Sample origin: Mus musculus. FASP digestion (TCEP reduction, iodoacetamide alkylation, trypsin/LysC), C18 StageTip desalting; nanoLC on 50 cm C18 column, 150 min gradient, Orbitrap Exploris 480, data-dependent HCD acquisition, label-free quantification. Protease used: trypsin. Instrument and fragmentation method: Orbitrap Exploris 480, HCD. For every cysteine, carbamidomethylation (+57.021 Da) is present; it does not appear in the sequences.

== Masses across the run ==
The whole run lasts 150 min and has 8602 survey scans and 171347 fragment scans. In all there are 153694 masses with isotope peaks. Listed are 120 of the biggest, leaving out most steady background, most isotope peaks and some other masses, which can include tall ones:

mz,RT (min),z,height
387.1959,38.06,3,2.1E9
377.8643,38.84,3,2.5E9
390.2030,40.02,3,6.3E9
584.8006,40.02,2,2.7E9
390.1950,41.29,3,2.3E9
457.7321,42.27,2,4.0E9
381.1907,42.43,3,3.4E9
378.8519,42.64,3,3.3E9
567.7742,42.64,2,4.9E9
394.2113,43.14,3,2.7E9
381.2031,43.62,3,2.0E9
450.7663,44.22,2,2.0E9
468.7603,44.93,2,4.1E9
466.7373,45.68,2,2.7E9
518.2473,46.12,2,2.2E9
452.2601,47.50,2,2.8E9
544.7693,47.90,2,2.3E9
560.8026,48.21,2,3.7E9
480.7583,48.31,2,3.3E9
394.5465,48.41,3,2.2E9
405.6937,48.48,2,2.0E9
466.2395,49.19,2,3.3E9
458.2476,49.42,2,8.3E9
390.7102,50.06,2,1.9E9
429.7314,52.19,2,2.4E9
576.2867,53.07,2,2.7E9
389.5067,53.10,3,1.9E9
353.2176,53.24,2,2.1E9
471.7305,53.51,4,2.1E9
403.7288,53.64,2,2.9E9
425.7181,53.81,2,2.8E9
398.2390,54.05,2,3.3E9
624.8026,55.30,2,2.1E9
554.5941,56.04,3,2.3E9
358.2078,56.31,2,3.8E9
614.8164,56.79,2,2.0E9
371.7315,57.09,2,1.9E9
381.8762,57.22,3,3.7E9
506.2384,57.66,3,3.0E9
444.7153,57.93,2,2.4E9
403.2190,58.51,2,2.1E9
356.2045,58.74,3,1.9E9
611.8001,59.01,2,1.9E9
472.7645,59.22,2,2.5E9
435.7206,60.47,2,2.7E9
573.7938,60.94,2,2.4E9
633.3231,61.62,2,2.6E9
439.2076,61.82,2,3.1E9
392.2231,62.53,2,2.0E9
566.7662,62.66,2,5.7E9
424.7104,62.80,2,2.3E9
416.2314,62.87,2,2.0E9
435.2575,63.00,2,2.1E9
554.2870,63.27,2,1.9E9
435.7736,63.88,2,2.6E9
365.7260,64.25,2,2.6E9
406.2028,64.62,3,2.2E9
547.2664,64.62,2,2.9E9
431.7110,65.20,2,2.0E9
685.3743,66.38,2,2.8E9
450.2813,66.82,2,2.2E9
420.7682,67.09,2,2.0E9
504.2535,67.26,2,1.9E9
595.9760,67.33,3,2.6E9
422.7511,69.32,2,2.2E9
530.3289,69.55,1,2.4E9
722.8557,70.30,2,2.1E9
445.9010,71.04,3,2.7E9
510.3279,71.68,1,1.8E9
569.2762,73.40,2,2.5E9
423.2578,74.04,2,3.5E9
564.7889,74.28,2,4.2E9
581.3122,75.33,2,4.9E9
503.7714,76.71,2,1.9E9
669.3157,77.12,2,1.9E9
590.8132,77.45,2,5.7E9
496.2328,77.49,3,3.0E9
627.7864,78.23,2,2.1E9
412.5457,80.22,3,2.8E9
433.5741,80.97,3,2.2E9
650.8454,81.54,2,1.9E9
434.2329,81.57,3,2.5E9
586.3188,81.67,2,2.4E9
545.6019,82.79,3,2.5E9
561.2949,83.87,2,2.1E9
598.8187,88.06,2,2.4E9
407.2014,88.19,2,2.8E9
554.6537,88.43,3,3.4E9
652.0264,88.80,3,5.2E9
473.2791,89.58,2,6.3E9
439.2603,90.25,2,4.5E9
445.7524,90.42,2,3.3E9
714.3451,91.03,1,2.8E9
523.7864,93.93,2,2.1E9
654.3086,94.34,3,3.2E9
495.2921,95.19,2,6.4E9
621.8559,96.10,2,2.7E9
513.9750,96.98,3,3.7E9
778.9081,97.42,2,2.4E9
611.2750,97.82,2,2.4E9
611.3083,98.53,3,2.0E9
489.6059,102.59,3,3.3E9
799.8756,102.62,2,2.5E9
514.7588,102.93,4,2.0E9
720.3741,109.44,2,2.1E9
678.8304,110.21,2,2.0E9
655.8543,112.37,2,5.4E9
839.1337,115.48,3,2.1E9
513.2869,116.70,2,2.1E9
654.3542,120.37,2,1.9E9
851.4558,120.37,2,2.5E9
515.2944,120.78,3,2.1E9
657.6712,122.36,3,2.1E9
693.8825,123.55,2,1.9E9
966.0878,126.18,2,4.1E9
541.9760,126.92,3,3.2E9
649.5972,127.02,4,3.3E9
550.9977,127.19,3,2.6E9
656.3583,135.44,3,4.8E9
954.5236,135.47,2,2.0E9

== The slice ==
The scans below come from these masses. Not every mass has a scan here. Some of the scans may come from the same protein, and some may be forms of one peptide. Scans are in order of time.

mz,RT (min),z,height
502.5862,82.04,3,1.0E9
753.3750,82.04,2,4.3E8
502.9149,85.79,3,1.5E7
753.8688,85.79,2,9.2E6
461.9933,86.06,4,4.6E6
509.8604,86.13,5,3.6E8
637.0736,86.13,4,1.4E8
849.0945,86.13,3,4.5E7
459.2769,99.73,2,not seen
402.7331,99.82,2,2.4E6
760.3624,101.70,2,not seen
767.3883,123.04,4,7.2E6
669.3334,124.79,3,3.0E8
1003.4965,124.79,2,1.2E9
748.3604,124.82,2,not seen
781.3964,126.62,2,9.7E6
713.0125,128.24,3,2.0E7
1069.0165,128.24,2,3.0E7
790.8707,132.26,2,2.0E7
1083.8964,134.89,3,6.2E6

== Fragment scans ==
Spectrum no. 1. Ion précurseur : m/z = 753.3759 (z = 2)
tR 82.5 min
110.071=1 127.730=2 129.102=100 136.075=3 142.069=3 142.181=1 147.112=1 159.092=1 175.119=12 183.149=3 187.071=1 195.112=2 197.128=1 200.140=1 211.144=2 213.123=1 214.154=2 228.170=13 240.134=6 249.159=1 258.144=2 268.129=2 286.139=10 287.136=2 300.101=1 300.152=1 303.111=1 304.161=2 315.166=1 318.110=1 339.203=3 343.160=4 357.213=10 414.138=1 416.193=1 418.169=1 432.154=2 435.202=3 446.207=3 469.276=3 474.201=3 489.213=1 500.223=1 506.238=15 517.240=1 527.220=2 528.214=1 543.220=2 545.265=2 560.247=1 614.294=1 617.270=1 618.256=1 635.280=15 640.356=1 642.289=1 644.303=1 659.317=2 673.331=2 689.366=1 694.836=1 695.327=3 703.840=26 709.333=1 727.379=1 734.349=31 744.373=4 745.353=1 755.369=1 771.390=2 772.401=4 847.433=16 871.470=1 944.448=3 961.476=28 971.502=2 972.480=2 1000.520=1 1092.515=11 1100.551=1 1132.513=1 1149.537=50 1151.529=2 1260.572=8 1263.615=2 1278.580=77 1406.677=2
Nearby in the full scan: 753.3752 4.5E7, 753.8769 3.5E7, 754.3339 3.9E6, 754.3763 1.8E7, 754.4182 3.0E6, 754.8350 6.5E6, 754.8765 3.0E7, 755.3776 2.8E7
Annotated peaks: {"y_1": 175.119, "internal-EG": 187.071, "b_2-NH3": 211.144, "b_2": 228.170, "internal-KE-H2O": 240.134, "internal-KE": 258.144, "y_2-NH3": 287.136, "internal-EGM-H2O": 300.101, "internal-VEA": 300.152, "internal-GMN": 303.111, "y_2": 304.161, "internal-KEG": 315.166, "internal-EGM": 318.110, "b_3-H2O": 339.203, "b_3": 357.213, "internal-GMNI": 416.193, "internal-EGMN": 432.154, "y_3": 435.202, "internal-KEGM": 446.207, "y_4-NH3": 489.213, "y_4": 506.238, "y_5-H2O": 617.270, "y_5-NH3": 618.256, "y_5": 635.280, "b_6-NH3": 642.289, "b_6": 659.317, "y_12-H2O(2+)": 694.836, "y_12-NH3(2+)": 695.327, "y_12(2+)": 703.840, "y_6": 734.349, "precursor-H2O(2+)": 744.373, "b_7-NH3": 755.369, "b_7": 772.401, "y_7": 847.433, "b_8": 871.470, "y_8-NH3": 944.448, "y_8": 961.476, "b_9": 1000.520, "y_9": 1092.515, "y_10-NH3": 1132.513, "y_10": 1149.537, "y_11-H2O": 1260.572, "y_11": 1278.580, "y_12": 1406.677}
Suggested sequence: VKEGMNIVEAMER
Conf.: 99%

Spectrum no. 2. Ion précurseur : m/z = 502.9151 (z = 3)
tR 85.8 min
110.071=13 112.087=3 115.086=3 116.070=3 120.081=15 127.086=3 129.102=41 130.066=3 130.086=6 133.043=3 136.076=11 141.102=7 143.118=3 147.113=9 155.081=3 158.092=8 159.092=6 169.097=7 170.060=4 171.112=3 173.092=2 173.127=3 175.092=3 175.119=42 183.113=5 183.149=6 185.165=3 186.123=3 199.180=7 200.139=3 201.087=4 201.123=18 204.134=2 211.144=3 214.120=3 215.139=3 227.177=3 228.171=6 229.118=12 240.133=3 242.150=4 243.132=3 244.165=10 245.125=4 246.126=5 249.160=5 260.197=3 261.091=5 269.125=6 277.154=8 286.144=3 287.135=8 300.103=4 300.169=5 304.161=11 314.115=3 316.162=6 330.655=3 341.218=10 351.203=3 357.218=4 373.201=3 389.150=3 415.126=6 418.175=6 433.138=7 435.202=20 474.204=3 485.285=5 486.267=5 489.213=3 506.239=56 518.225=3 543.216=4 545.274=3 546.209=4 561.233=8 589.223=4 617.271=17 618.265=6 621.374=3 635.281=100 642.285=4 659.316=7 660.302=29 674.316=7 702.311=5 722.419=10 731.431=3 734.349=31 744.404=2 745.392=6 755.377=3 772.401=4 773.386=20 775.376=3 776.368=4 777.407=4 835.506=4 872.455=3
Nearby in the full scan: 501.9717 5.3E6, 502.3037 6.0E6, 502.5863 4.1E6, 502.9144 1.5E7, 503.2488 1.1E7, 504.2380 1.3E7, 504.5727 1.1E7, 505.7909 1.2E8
Relative to scan 1, the neutral mass is about 0.99 Da heavier. Shared peaks include that scan's b_2, y_1, y_2, y_3, y_4, y_5 and y_6. Shifted by that mass: scan 1's b_6 to 660.302, b_7 to 773.386, b_8 to 872.455.
Annotated peaks: {"immonium R-NH3": 112.087, "y_1-NH3": 158.092, "internal-EA-CO": 173.092, "y_1": 175.119, "internal-EA": 201.087, "internal-N(deam)I-CO": 201.123, "b_2-NH3": 211.144, "b_2": 228.171, "internal-N(deam)I": 229.118, "internal-ME": 261.091, "y_2-NH3": 287.135, "y_2": 304.161, "b_6(2+)": 330.655, "y_3-NH3": 418.175, "internal-EGMN(deam)": 433.138, "y_3": 435.202, "y_4-NH3": 489.213, "y_4": 506.239, "b_5": 545.274, "y_5-H2O": 617.271, "y_5": 635.281, "b_6-H2O": 642.285, "b_6": 660.302, "y_6": 734.349, "a_7": 745.392, "b_7-H2O": 755.377, "b_7": 773.386, "b_8": 872.455}
Suggested sequence: VKEGMN(deam)IVEAMER
Conf.: 95%

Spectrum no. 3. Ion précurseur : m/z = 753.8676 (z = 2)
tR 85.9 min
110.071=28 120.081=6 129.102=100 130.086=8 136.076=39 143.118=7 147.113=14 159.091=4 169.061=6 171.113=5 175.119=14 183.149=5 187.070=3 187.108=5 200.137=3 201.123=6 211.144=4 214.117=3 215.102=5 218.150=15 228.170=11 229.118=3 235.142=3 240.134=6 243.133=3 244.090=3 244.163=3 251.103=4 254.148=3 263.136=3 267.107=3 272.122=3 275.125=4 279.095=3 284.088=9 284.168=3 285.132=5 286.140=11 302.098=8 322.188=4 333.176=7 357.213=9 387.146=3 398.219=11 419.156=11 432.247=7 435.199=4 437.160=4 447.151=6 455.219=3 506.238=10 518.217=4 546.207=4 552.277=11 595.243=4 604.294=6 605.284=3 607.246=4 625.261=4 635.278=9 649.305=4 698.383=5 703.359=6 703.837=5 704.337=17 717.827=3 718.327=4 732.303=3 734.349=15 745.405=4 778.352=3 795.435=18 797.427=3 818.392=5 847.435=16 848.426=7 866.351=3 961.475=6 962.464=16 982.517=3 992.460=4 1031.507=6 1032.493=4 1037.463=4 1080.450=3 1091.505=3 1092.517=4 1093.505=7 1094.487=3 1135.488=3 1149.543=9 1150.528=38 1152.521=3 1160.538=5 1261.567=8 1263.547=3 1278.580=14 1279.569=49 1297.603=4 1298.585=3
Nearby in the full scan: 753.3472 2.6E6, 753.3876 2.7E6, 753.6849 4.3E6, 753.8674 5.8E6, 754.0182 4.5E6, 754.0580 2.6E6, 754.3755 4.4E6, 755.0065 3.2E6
Same neutral mass as scan 2, in a different charge state and at about the same time. Shared peaks include scan 2's b_2, y_1, y_3, y_4, y_5 and y_6.
Annotated peaks: {"y_1": 175.119, "b_2-NH3": 211.144, "b_2": 228.170, "b_3": 357.213, "y_3": 435.199, "y_4": 506.238, "y_5": 635.278, "y_12(2+)": 704.337, "y_6": 734.349, "y_7": 847.435, "y_8": 962.464, "y_9": 1093.505, "y_10": 1150.528, "y_11-H2O": 1261.567, "y_11": 1279.569}
Suggested sequence: VKEGMN(deam)IVEAMER
Conf.: 98%

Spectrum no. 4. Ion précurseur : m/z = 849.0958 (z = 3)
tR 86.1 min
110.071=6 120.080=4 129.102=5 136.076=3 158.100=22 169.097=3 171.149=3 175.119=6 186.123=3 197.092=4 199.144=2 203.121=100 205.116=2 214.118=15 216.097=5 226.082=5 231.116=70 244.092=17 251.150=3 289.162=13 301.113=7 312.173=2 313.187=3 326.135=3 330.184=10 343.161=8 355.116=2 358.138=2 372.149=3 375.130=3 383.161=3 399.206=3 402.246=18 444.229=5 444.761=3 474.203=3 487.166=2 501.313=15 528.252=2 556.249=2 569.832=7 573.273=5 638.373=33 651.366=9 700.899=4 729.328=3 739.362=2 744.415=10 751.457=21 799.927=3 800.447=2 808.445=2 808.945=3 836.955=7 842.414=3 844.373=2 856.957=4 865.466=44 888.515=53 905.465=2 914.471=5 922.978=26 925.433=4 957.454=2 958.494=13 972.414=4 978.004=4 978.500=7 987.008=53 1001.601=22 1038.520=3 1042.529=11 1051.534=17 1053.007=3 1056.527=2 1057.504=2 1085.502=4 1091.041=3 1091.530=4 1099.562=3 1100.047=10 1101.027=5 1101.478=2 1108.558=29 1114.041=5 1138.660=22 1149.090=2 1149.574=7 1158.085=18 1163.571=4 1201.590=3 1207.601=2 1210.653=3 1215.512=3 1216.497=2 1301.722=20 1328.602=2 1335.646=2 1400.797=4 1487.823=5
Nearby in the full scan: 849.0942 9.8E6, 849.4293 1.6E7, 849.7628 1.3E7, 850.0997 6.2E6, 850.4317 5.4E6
Annotated peaks: {"immonium H": 110.071, "immonium Y": 136.076, "internal-VV-CO": 171.149, "y_1": 175.119, "internal-VN-CO": 186.123, "internal-VV": 199.144, "a_2": 203.121, "internal-VN": 214.118, "internal-QS": 216.097, "internal-NE-H2O": 226.082, "b_2": 231.116, "internal-NE": 244.092, "internal-HI": 251.150, "y_3": 289.162, "internal-NEG": 301.113, "b_3-H2O": 312.173, "internal-VVN": 313.187, "b_3": 330.184, "internal-VNE": 343.161, "internal-DGGQ": 358.138, "internal-NEGA": 372.149, "y_4": 402.246, "b_4": 444.229, "y_8(2+)": 444.761, "y_5": 501.313, "b_5-NH3": 556.249, "y_10(2+)": 569.832, "b_5": 573.273, "y_6": 638.373, "y_11(2+)": 651.366, "y_12(2+)": 700.899, "y_13(2+)": 744.415, "y_7": 751.457, "y_14-NH3(2+)": 799.927, "y_14(2+)": 808.445, "y_14(2+) M+1": 808.945, "y_15(2+)": 836.955, "y_16-NH3(2+)": 856.957, "y_16(2+)": 865.466, "y_8": 888.515, "y_17-NH3(2+)": 914.471, "y_17(2+)": 922.978, "y_18(2+)": 958.494, "y_19-H2O(2+)": 978.004, "y_19-NH3(2+)": 978.500, "y_19(2+)": 987.008, "y_9": 1001.601, "y_20-H2O(2+)": 1042.529, "y_20(2+)": 1051.534, "y_21-NH3(2+)": 1100.047, "y_21(2+)": 1108.558, "y_10": 1138.660, "y_22-H2O(2+)": 1149.090, "y_22-NH3(2+)": 1149.574, "y_22(2+)": 1158.085, "y_11": 1301.722, "y_12": 1400.797, "y_13": 1487.823}
Suggested sequence: MVVNEGADGGQSVYHIHLHVLGGR
Conf.: 99%

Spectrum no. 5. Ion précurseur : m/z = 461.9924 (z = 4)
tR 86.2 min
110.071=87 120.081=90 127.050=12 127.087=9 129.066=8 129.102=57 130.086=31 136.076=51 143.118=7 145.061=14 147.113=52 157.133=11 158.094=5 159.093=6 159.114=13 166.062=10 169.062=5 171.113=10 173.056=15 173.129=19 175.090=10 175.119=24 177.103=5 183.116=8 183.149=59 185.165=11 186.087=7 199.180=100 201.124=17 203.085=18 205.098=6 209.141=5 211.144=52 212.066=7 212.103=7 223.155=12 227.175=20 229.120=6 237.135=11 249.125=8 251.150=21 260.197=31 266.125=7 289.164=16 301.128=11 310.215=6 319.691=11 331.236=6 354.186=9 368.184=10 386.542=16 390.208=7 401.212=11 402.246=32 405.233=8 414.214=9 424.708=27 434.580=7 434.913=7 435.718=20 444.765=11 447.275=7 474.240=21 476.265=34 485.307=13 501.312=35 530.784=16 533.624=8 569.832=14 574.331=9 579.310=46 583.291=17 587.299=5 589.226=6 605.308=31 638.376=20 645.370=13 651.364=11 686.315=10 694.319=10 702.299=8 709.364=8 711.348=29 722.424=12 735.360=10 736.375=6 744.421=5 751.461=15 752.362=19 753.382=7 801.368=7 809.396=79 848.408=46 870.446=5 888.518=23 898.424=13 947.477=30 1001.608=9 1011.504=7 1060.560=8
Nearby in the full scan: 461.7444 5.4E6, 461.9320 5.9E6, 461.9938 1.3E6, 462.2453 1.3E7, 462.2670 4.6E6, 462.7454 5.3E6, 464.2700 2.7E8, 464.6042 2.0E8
Compared with scan 4, the neutral mass is about 700.33 Da lighter. The peaks in common include that scan's y_6, y_7, y_8, y_8(2+), y_9, y_10(2+), y_11(2+) and y_13(2+).
Annotated peaks: {"immonium H": 110.071, "immonium Y": 136.076, "a_2": 145.061, "y_1-NH3": 158.094, "b_2": 173.056, "y_1": 175.119, "b_3-H2O": 212.066, "y_3": 289.164, "y_6(2+)": 319.691, "y_4": 402.246, "internal-YHI": 414.214, "y_11(3+)": 434.580, "y_11(3+) M+1": 434.913, "y_8(2+)": 444.765, "y_5": 501.312, "y_10(2+)": 569.832, "y_6": 638.376, "y_11(2+)": 651.364, "y_13(2+)": 744.421, "y_7": 751.461, "y_8": 888.518, "y_9": 1001.608}
Suggested sequence: DGGQSVYHIHLHVLGGR
Conf.: 99%

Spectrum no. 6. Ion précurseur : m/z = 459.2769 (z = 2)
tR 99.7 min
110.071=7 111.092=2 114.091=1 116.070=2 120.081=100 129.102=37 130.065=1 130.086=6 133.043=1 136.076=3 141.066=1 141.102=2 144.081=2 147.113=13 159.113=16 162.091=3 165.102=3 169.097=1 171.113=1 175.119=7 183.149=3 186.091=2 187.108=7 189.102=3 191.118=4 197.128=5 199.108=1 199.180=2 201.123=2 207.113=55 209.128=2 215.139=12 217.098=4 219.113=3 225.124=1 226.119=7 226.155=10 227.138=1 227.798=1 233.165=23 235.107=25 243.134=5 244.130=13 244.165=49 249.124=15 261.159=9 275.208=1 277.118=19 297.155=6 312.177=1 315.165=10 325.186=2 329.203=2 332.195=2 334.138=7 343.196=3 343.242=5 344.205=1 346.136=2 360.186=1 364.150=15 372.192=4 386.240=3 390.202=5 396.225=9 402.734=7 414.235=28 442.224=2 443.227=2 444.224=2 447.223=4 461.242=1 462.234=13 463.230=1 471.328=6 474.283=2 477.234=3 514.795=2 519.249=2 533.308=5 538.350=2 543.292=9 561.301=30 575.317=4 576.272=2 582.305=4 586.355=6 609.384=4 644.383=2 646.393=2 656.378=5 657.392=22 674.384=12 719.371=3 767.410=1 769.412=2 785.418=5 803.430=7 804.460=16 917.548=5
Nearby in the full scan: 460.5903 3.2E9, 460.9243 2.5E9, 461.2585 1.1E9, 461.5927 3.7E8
Annotated peaks: {"immonium F": 120.081, "y_1-H2O": 129.102, "y_1-NH3": 130.086, "y_1": 147.113, "y_2-H2O": 226.155, "y_2-NH3": 227.138, "a_2": 233.165, "y_2": 244.165, "b_2": 261.159, "internal-ADK": 315.165, "y_6(2+)": 329.203, "b_3": 332.195, "internal-FAD": 334.138, "internal-DKV": 343.196, "y_7(2+)": 402.734, "internal-ADKV": 414.235, "b_4": 447.223, "internal-FADK": 462.234, "y_4": 471.328, "b_5": 575.317, "y_5": 586.355, "a_6": 646.393, "b_6-H2O": 656.378, "y_6": 657.392, "b_6": 674.384, "y_7": 804.460, "precursor": 917.548}
Suggested sequence: LFADKVPK
Conf.: 99%

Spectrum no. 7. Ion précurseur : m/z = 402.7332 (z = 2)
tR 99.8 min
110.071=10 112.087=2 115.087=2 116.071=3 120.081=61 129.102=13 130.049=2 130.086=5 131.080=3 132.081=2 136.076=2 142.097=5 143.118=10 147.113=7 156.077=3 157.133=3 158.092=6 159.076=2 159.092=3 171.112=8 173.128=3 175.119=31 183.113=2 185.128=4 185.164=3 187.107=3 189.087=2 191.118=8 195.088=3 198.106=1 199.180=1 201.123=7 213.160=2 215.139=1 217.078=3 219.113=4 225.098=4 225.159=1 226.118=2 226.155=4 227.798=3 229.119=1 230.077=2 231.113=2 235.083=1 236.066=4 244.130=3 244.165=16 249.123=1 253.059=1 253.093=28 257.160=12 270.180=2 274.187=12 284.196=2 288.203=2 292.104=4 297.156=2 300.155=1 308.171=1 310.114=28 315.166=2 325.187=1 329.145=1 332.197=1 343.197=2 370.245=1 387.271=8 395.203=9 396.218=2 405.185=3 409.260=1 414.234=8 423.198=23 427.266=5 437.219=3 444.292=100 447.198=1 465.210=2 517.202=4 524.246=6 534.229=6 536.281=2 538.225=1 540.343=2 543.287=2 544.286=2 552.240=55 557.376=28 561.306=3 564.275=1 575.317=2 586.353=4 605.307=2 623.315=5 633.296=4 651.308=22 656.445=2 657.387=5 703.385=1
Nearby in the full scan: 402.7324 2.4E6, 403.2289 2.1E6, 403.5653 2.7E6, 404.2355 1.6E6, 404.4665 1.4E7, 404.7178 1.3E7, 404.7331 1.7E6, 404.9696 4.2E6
Annotated peaks: none made
Suggested sequence: unknown

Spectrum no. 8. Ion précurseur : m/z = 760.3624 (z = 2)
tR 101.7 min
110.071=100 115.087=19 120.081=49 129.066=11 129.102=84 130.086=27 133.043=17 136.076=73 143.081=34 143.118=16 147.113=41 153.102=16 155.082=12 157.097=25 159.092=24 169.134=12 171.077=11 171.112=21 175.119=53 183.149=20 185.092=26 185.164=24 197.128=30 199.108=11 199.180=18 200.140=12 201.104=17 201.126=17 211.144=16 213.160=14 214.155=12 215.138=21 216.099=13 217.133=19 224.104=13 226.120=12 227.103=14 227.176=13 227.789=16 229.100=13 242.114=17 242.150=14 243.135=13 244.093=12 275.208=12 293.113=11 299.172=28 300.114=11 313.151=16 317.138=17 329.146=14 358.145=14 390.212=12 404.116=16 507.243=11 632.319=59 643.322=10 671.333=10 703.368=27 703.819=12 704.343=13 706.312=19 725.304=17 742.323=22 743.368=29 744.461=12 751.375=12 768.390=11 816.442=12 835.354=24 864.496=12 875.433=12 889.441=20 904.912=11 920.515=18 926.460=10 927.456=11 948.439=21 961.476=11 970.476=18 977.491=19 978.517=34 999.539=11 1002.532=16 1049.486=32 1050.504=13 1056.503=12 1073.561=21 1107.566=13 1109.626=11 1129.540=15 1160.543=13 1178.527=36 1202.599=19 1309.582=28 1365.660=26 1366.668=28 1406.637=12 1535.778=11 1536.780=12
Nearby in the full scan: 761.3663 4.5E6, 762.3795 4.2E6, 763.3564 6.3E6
Annotated peaks: {"immonium W": 159.092, "y_1": 175.119, "a_2": 183.149, "b_2": 211.144, "y_11(2+)": 703.819, "y_5": 706.312, "y_6": 835.354, "y_7": 948.439, "y_8": 1049.486, "y_9-H2O": 1160.543, "y_9": 1178.527, "y_10": 1309.582, "y_11": 1406.637}
Suggested sequence: IPMETLESWEER
Conf.: 90%

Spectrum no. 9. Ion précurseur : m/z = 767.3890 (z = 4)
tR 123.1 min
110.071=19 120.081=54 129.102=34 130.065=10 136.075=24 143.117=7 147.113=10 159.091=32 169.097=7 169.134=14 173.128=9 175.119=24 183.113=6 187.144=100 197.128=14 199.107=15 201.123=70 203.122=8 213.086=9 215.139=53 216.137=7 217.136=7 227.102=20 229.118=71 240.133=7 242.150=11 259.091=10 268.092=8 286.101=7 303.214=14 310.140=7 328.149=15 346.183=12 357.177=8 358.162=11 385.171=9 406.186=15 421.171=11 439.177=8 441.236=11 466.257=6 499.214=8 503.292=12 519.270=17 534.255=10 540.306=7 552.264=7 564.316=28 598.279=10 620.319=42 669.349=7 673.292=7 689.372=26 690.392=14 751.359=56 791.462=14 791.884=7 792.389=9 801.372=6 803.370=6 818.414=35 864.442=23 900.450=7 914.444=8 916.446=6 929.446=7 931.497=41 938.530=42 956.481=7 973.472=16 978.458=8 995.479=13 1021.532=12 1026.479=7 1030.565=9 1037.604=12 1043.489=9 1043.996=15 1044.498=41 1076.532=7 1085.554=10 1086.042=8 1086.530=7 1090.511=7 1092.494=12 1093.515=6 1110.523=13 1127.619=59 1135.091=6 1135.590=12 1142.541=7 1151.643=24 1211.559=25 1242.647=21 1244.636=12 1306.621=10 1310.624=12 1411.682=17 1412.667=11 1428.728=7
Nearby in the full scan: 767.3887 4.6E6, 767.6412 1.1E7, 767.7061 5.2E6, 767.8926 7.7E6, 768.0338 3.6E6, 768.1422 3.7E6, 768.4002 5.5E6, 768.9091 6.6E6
Annotated peaks: {"immonium W": 159.091, "y_1": 175.119, "a_2": 201.123, "b_2": 229.118, "y_2": 303.214, "internal-PET-H2O": 310.140, "internal-PET": 328.149, "b_3": 358.162, "internal-PETL": 441.236, "y_7(2+)": 466.257, "y_4": 503.292, "internal-PETLV": 540.306, "y_9(2+)": 564.316, "internal-PETLVE": 669.349, "y_5": 689.372, "y_6": 818.414, "y_14(2+)": 900.450, "y_7": 931.497, "y_8": 1030.565, "y_17-H2O(2+)": 1076.532, "y_17(2+)": 1085.554, "y_9": 1127.619, "y_18(2+)": 1135.091, "y_18(2+) M+1": 1135.590, "y_10": 1242.647, "y_11": 1428.728}
Suggested sequence: VEEPETLVELQKNEWDPVIEWAEKR
Conf.: 99%

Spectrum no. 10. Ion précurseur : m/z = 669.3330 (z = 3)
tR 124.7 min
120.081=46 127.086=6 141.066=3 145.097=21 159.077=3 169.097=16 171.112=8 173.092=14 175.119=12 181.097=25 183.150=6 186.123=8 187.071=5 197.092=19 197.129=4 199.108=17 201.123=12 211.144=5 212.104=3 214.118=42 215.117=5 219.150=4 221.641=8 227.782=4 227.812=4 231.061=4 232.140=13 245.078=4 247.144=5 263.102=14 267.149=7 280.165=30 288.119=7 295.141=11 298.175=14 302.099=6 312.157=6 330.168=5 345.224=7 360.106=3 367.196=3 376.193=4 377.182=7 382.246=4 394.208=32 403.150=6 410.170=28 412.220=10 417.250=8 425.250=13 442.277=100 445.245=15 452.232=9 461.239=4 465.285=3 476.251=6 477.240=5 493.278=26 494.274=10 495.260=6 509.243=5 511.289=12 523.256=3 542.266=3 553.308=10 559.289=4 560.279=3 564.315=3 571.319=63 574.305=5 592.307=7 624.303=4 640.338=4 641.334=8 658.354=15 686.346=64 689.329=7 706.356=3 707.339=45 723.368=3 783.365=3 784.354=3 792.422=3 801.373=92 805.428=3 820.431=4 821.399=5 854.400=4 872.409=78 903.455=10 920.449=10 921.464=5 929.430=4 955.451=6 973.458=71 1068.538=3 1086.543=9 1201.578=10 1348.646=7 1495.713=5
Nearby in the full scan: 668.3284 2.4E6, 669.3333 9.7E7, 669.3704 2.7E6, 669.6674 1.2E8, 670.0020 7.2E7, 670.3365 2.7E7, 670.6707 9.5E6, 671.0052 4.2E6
Annotated peaks: {"immonium F": 120.081, "internal-TA-CO": 145.097, "internal-AD-CO": 159.077, "internal-LG": 171.112, "internal-TA": 173.092, "y_1": 175.119, "internal-PT-H2O": 181.097, "internal-PL-CO": 183.150, "a_2": 186.123, "internal-AD": 187.071, "b_2-NH3": 197.092, "internal-PT": 199.108, "internal-TV": 201.123, "internal-PL": 211.144, "internal-NP": 212.104, "b_2": 214.118, "internal-VF-CO": 219.150, "y_4(2+)": 221.641, "internal-DD": 231.061, "y_2": 232.140, "internal-DE": 245.078, "internal-VF": 247.144, "internal-FD": 263.102, "internal-FF-CO": 267.149, "internal-PTV-H2O": 280.165, "internal-TAD": 288.119, "internal-FF": 295.141, "internal-PTV": 298.175, "internal-ADD": 302.099, "internal-DIT-H2O": 312.157, "internal-DIT": 330.168, "y_3": 345.224, "internal-DDE": 360.106, "b_4-H2O": 394.208, "internal-FFD": 410.170, "b_4": 412.220, "y_4-NH3": 425.250, "y_4": 442.277, "internal-PTVF": 445.245, "b_5-H2O": 493.278, "internal-TVFF": 495.260, "b_5": 511.289, "internal-FFDI": 523.256, "y_5-H2O": 553.308, "y_5": 571.319, "b_6-H2O": 640.338, "b_6-NH3": 641.334, "b_6": 658.354, "y_6": 686.346, "internal-PTVFFD": 707.339, "y_7-H2O": 783.365, "y_7-NH3": 784.354, "y_7": 801.373, "b_7": 805.428, "y_8-H2O": 854.400, "y_8": 872.409, "b_8": 920.449, "y_9-H2O": 955.451, "y_9": 973.458, "y_10-H2O": 1068.538, "y_10": 1086.543, "y_11": 1201.578, "y_12": 1348.646, "y_13": 1495.713}
Suggested sequence: VNPTVFFDITADDEPLGR
Conf.: 99%

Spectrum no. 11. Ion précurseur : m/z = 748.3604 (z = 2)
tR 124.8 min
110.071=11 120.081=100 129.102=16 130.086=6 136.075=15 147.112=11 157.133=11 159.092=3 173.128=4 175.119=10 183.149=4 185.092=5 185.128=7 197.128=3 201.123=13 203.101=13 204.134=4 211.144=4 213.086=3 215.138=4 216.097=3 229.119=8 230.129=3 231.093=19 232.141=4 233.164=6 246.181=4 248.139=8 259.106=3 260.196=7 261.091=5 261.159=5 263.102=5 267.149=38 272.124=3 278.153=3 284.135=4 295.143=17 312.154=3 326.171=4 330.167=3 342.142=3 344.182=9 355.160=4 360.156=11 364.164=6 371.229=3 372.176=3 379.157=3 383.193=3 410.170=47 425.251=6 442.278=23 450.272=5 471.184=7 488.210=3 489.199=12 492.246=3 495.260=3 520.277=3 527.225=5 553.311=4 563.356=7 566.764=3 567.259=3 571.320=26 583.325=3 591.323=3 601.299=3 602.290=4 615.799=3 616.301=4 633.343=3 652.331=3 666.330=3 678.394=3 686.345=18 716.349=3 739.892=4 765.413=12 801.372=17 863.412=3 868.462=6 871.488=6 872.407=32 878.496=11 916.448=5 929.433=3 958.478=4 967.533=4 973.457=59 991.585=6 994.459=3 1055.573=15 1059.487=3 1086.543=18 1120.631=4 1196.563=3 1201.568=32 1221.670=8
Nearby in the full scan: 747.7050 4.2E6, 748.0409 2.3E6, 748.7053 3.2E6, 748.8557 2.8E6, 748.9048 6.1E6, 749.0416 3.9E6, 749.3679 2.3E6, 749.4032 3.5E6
Compared with scan 10, the neutral mass is about 510.27 Da lighter. Shared peaks include that scan's y_4, y_5, y_6, y_7, y_8, y_9, y_10 and y_11. Moved by the same mass: that scan's b_8 to 410.170 (b_3 here).
Annotated peaks: {"immonium F": 120.081, "y_1": 175.119, "internal-PL-CO": 183.149, "internal-IT-H2O": 197.128, "internal-DI-CO": 201.123, "internal-PL": 211.144, "internal-IT": 215.138, "internal-DI": 229.119, "y_2": 232.141, "internal-FD": 263.102, "a_2": 267.149, "b_2": 295.143, "internal-DIT-H2O": 312.154, "internal-DIT": 330.167, "b_3": 410.170, "y_4-NH3": 425.251, "y_4": 442.278, "y_5-H2O": 553.311, "y_5": 571.320, "y_6": 686.345, "y_7": 801.372, "y_8": 872.407, "y_9": 973.457, "y_10": 1086.543, "y_11": 1201.568}
Suggested sequence: FFDITADDEPLGR
Conf.: 99%

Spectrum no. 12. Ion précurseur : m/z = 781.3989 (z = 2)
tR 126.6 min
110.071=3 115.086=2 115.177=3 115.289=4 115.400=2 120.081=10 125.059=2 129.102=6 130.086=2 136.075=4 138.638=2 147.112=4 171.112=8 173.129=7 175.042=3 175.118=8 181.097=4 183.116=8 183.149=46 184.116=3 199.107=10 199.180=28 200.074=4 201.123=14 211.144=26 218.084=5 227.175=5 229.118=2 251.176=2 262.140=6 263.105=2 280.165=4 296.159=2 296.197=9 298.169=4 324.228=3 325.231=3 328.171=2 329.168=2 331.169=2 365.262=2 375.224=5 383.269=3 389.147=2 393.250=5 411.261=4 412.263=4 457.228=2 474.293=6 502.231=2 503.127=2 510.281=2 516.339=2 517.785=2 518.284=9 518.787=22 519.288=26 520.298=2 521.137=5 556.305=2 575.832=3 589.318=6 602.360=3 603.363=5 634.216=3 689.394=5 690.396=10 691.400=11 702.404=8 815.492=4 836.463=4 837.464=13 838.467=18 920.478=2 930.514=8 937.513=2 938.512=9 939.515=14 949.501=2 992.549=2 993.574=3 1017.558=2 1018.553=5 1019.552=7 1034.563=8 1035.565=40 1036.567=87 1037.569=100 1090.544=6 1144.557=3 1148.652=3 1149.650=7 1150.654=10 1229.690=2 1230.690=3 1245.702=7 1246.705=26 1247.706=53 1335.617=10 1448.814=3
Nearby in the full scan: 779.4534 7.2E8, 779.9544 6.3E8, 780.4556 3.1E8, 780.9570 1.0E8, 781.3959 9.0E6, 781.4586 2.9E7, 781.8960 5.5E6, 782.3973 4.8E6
Annotated peaks: none made
Suggested sequence: no peptide assigned

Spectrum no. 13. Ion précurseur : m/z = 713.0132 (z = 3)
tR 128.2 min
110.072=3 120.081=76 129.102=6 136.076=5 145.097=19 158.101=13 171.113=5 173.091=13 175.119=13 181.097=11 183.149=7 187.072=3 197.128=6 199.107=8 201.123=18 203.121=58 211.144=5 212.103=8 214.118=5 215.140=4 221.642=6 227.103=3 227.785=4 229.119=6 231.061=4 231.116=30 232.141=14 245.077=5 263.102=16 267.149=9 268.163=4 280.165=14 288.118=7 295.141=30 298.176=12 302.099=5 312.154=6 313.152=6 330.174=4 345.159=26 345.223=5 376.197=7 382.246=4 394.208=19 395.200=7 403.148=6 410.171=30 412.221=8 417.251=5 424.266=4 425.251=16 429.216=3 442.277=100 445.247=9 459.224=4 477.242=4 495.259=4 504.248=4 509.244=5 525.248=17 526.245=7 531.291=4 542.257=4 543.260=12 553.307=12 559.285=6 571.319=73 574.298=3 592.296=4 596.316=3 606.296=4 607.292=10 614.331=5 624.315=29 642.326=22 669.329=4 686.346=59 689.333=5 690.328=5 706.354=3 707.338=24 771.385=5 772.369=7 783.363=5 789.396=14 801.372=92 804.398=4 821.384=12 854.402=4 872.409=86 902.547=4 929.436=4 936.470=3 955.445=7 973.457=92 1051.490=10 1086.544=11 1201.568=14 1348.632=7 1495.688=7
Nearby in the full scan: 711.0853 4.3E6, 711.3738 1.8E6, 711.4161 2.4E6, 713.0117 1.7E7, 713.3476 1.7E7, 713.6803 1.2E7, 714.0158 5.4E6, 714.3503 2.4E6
Compared with scan 10, this peptide measures about 131.04 Da heavier. The peaks in common include that scan's y_5, y_6, y_7, y_8, y_9, y_10, y_11 and y_12. Shifted by that mass: that scan's b_2 to 345.159 (b_3 here), b_4 to 543.260 (b_5 here), b_5 to 642.326 (b_6 here), b_6 to 789.396 (b_7 here), b_7 to 936.470 (b_8 here).
Annotated peaks: {"immonium F": 120.081, "internal-TA-CO": 145.097, "internal-LG": 171.113, "internal-TA": 173.091, "y_1": 175.119, "internal-PT-H2O": 181.097, "internal-PL-CO": 183.149, "internal-AD": 187.072, "internal-IT-H2O": 197.128, "internal-PT": 199.107, "internal-TV": 201.123, "a_2": 203.121, "internal-PL": 211.144, "internal-NP": 212.103, "internal-VN": 214.118, "internal-IT": 215.140, "y_4(2+)": 221.642, "internal-EP": 227.103, "internal-DI": 229.119, "internal-DD": 231.061, "b_2": 231.116, "y_2": 232.141, "internal-DE": 245.077, "internal-FD": 263.102, "internal-PLG": 268.163, "internal-PTV-H2O": 280.165, "internal-TAD": 288.118, "internal-NPT-H2O": 295.141, "internal-PTV": 298.176, "internal-ADD": 302.099, "internal-NPT": 313.152, "b_3": 345.159, "y_3": 345.223, "internal-TADD": 403.148, "internal-FFD": 410.171, "internal-VNPT": 412.221, "y_4-H2O": 424.266, "y_4-NH3": 425.251, "y_4": 442.277, "internal-PTVF": 445.247, "internal-TVFF": 495.259, "b_5-H2O": 525.248, "b_5": 543.260, "y_5-H2O": 553.307, "y_5": 571.319, "a_6": 614.331, "b_6-H2O": 624.315, "b_6": 642.326, "y_18(3+)": 669.329, "y_6": 686.346, "precursor-NH3(3+)": 707.338, "b_7-H2O": 771.385, "b_7-NH3": 772.369, "y_7-H2O": 783.363, "b_7": 789.396, "y_7": 801.372, "y_8-H2O": 854.402, "y_8": 872.409, "b_8": 936.470, "y_9-H2O": 955.445, "y_9": 973.457, "b_9": 1051.490, "y_10": 1086.544, "y_11": 1201.568, "y_12": 1348.632}
Suggested sequence: MVNPTVFFDITADDEPLGR
Conf.: 99%

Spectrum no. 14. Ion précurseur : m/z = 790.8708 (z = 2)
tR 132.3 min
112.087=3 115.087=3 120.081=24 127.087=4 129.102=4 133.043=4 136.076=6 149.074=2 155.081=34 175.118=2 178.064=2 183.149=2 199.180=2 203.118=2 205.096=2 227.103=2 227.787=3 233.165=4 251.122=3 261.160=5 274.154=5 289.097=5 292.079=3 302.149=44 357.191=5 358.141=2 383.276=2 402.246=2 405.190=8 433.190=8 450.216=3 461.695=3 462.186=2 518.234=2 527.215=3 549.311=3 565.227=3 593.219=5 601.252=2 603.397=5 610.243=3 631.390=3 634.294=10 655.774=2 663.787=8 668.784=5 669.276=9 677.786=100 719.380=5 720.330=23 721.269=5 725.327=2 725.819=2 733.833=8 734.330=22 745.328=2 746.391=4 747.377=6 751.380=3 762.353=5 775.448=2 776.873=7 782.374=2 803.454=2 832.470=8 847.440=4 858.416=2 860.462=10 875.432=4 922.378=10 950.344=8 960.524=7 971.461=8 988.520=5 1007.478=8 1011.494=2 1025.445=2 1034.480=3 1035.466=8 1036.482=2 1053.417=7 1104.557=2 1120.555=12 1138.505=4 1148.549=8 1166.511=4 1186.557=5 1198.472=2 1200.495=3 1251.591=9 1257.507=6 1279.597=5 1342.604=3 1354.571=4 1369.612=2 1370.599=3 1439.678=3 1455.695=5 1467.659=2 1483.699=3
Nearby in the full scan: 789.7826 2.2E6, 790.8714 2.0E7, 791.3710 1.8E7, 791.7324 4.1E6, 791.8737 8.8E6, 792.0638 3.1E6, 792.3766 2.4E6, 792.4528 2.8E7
Annotated peaks: {"immonium R-NH3": 112.087, "immonium F": 120.081, "immonium C(cam)": 133.043, "y_1": 175.118, "a_2": 199.180, "internal-PGF": 302.149, "internal-PGFM": 433.190, "y_8(2+)": 461.695, "y_9(2+)": 527.215, "internal-PGFMC": 593.219, "y_6": 634.294, "y_12-H2O(2+)": 668.784, "y_12-NH3(2+)": 669.276, "y_12(2+)": 677.786, "y_13-H2O(2+)": 725.327, "y_13-NH3(2+)": 725.819, "y_13(2+)": 734.330, "y_7-NH3": 745.328, "y_7": 762.353, "y_8": 922.378, "y_9": 1053.417, "y_10": 1200.495, "y_11": 1257.507, "y_12": 1354.571, "y_13": 1467.659}
Suggested sequence: IIPGFMCQGGDFT(-h2o)R
Conf.: 50%
Not ruled out: IIPGFMCQGGD(-h2o)FTR [35%]

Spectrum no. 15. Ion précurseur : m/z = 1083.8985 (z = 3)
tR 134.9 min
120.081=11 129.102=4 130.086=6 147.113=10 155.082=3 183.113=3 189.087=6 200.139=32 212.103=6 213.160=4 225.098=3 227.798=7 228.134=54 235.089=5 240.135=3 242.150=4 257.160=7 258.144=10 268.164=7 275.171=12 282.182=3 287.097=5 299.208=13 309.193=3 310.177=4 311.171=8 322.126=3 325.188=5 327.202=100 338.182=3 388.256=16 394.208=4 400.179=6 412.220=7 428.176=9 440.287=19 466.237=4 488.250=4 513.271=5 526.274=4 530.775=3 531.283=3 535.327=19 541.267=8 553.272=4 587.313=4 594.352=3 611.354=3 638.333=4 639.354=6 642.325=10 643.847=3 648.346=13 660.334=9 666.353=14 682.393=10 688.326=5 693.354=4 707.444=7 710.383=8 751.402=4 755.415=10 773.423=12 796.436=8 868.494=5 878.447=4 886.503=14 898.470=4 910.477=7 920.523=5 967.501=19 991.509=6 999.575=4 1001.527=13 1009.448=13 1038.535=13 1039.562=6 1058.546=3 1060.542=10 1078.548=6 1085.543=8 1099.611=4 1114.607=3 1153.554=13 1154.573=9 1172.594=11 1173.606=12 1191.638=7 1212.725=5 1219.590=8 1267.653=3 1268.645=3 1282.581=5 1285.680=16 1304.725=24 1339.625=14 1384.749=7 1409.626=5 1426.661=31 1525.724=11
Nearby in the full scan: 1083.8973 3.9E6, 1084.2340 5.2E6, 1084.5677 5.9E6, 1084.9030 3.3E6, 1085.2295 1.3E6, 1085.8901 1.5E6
Annotated peaks: {"immonium F": 120.081, "y_1-H2O": 129.102, "y_1-NH3": 130.086, "y_1": 147.113, "internal-PG": 155.082, "a_2": 200.139, "internal-LV": 213.160, "b_2": 228.134, "internal-LQ": 242.150, "y_2-H2O": 257.160, "y_2-NH3": 258.144, "y_4(2+)": 268.164, "y_2": 275.171, "internal-DGN": 287.097, "a_3": 299.208, "b_3-H2O": 309.193, "b_3-NH3": 310.177, "internal-PGIG": 325.188, "b_3": 327.202, "y_3": 388.256, "internal-IDGN": 400.179, "internal-PGIGS": 412.220, "b_4": 440.287, "y_4": 535.327, "b_6": 594.352, "y_5": 682.393, "b_7": 707.444, "y_6": 796.436, "y_7": 910.477, "y_8": 967.501, "y_9": 1038.535, "b_11": 1099.611, "y_10": 1153.554, "y_12": 1339.625, "y_13-NH3": 1409.626, "y_13": 1426.661, "y_14": 1525.724}
Suggested sequence: NLVLPGIGSFTIIDGNLVSGEDAGNNFFLQK
Conf.: 99%

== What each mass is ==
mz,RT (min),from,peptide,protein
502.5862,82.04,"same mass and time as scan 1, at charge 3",VKEGMNIVEAMER,Ppia
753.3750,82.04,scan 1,VKEGMNIVEAMER,Ppia
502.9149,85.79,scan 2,VKEGMN(deam)IVEAMER,Ppia
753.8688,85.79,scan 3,VKEGMN(deam)IVEAMER,Ppia
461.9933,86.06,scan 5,DGGQSVYHIHLHVLGGR,Hint1
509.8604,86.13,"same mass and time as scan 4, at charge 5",MVVNEGADGGQSVYHIHLHVLGGR,Hint1
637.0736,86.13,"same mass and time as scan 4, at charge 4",MVVNEGADGGQSVYHIHLHVLGGR,Hint1
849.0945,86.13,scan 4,MVVNEGADGGQSVYHIHLHVLGGR,Hint1
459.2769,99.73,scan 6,LFADKVPK,Ppia
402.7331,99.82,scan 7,unassigned,-
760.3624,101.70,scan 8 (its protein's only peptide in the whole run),IPMETLESWEER,R3hdm4 (rests on one peptide)
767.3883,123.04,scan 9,VEEPETLVELQKNEWDPVIEWAEKR,Atpaf2
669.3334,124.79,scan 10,VNPTVFFDITADDEPLGR,Ppia
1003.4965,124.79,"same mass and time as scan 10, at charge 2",VNPTVFFDITADDEPLGR,Ppia
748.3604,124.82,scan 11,FFDITADDEPLGR,Ppia
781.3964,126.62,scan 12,unassigned,-
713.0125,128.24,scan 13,MVNPTVFFDITADDEPLGR,Ppia
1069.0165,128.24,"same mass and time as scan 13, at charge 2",MVNPTVFFDITADDEPLGR,Ppia
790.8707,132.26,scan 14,IIPGFMCQGGDFT(-h2o)R (site uncertain),Ppia
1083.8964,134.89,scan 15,NLVLPGIGSFTIIDGNLVSGEDAGNNFFLQK,Nae1

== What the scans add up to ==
- Scans 1, 2, 3, 6, 10, 11, 13 and 14: 6 peptides of Peptidyl-prolyl cis-trans isomerase A (Ppia, P17742). These scans cover residues 1-19, 24-31, 56-69 and 132-144 of its 164 residues.
- Scans 4 and 5: 2 peptides of Adenosine 5'-monophosphoramidase HINT1 (Hint1, P70349). These scans cover residues 96-119 of its 126 residues.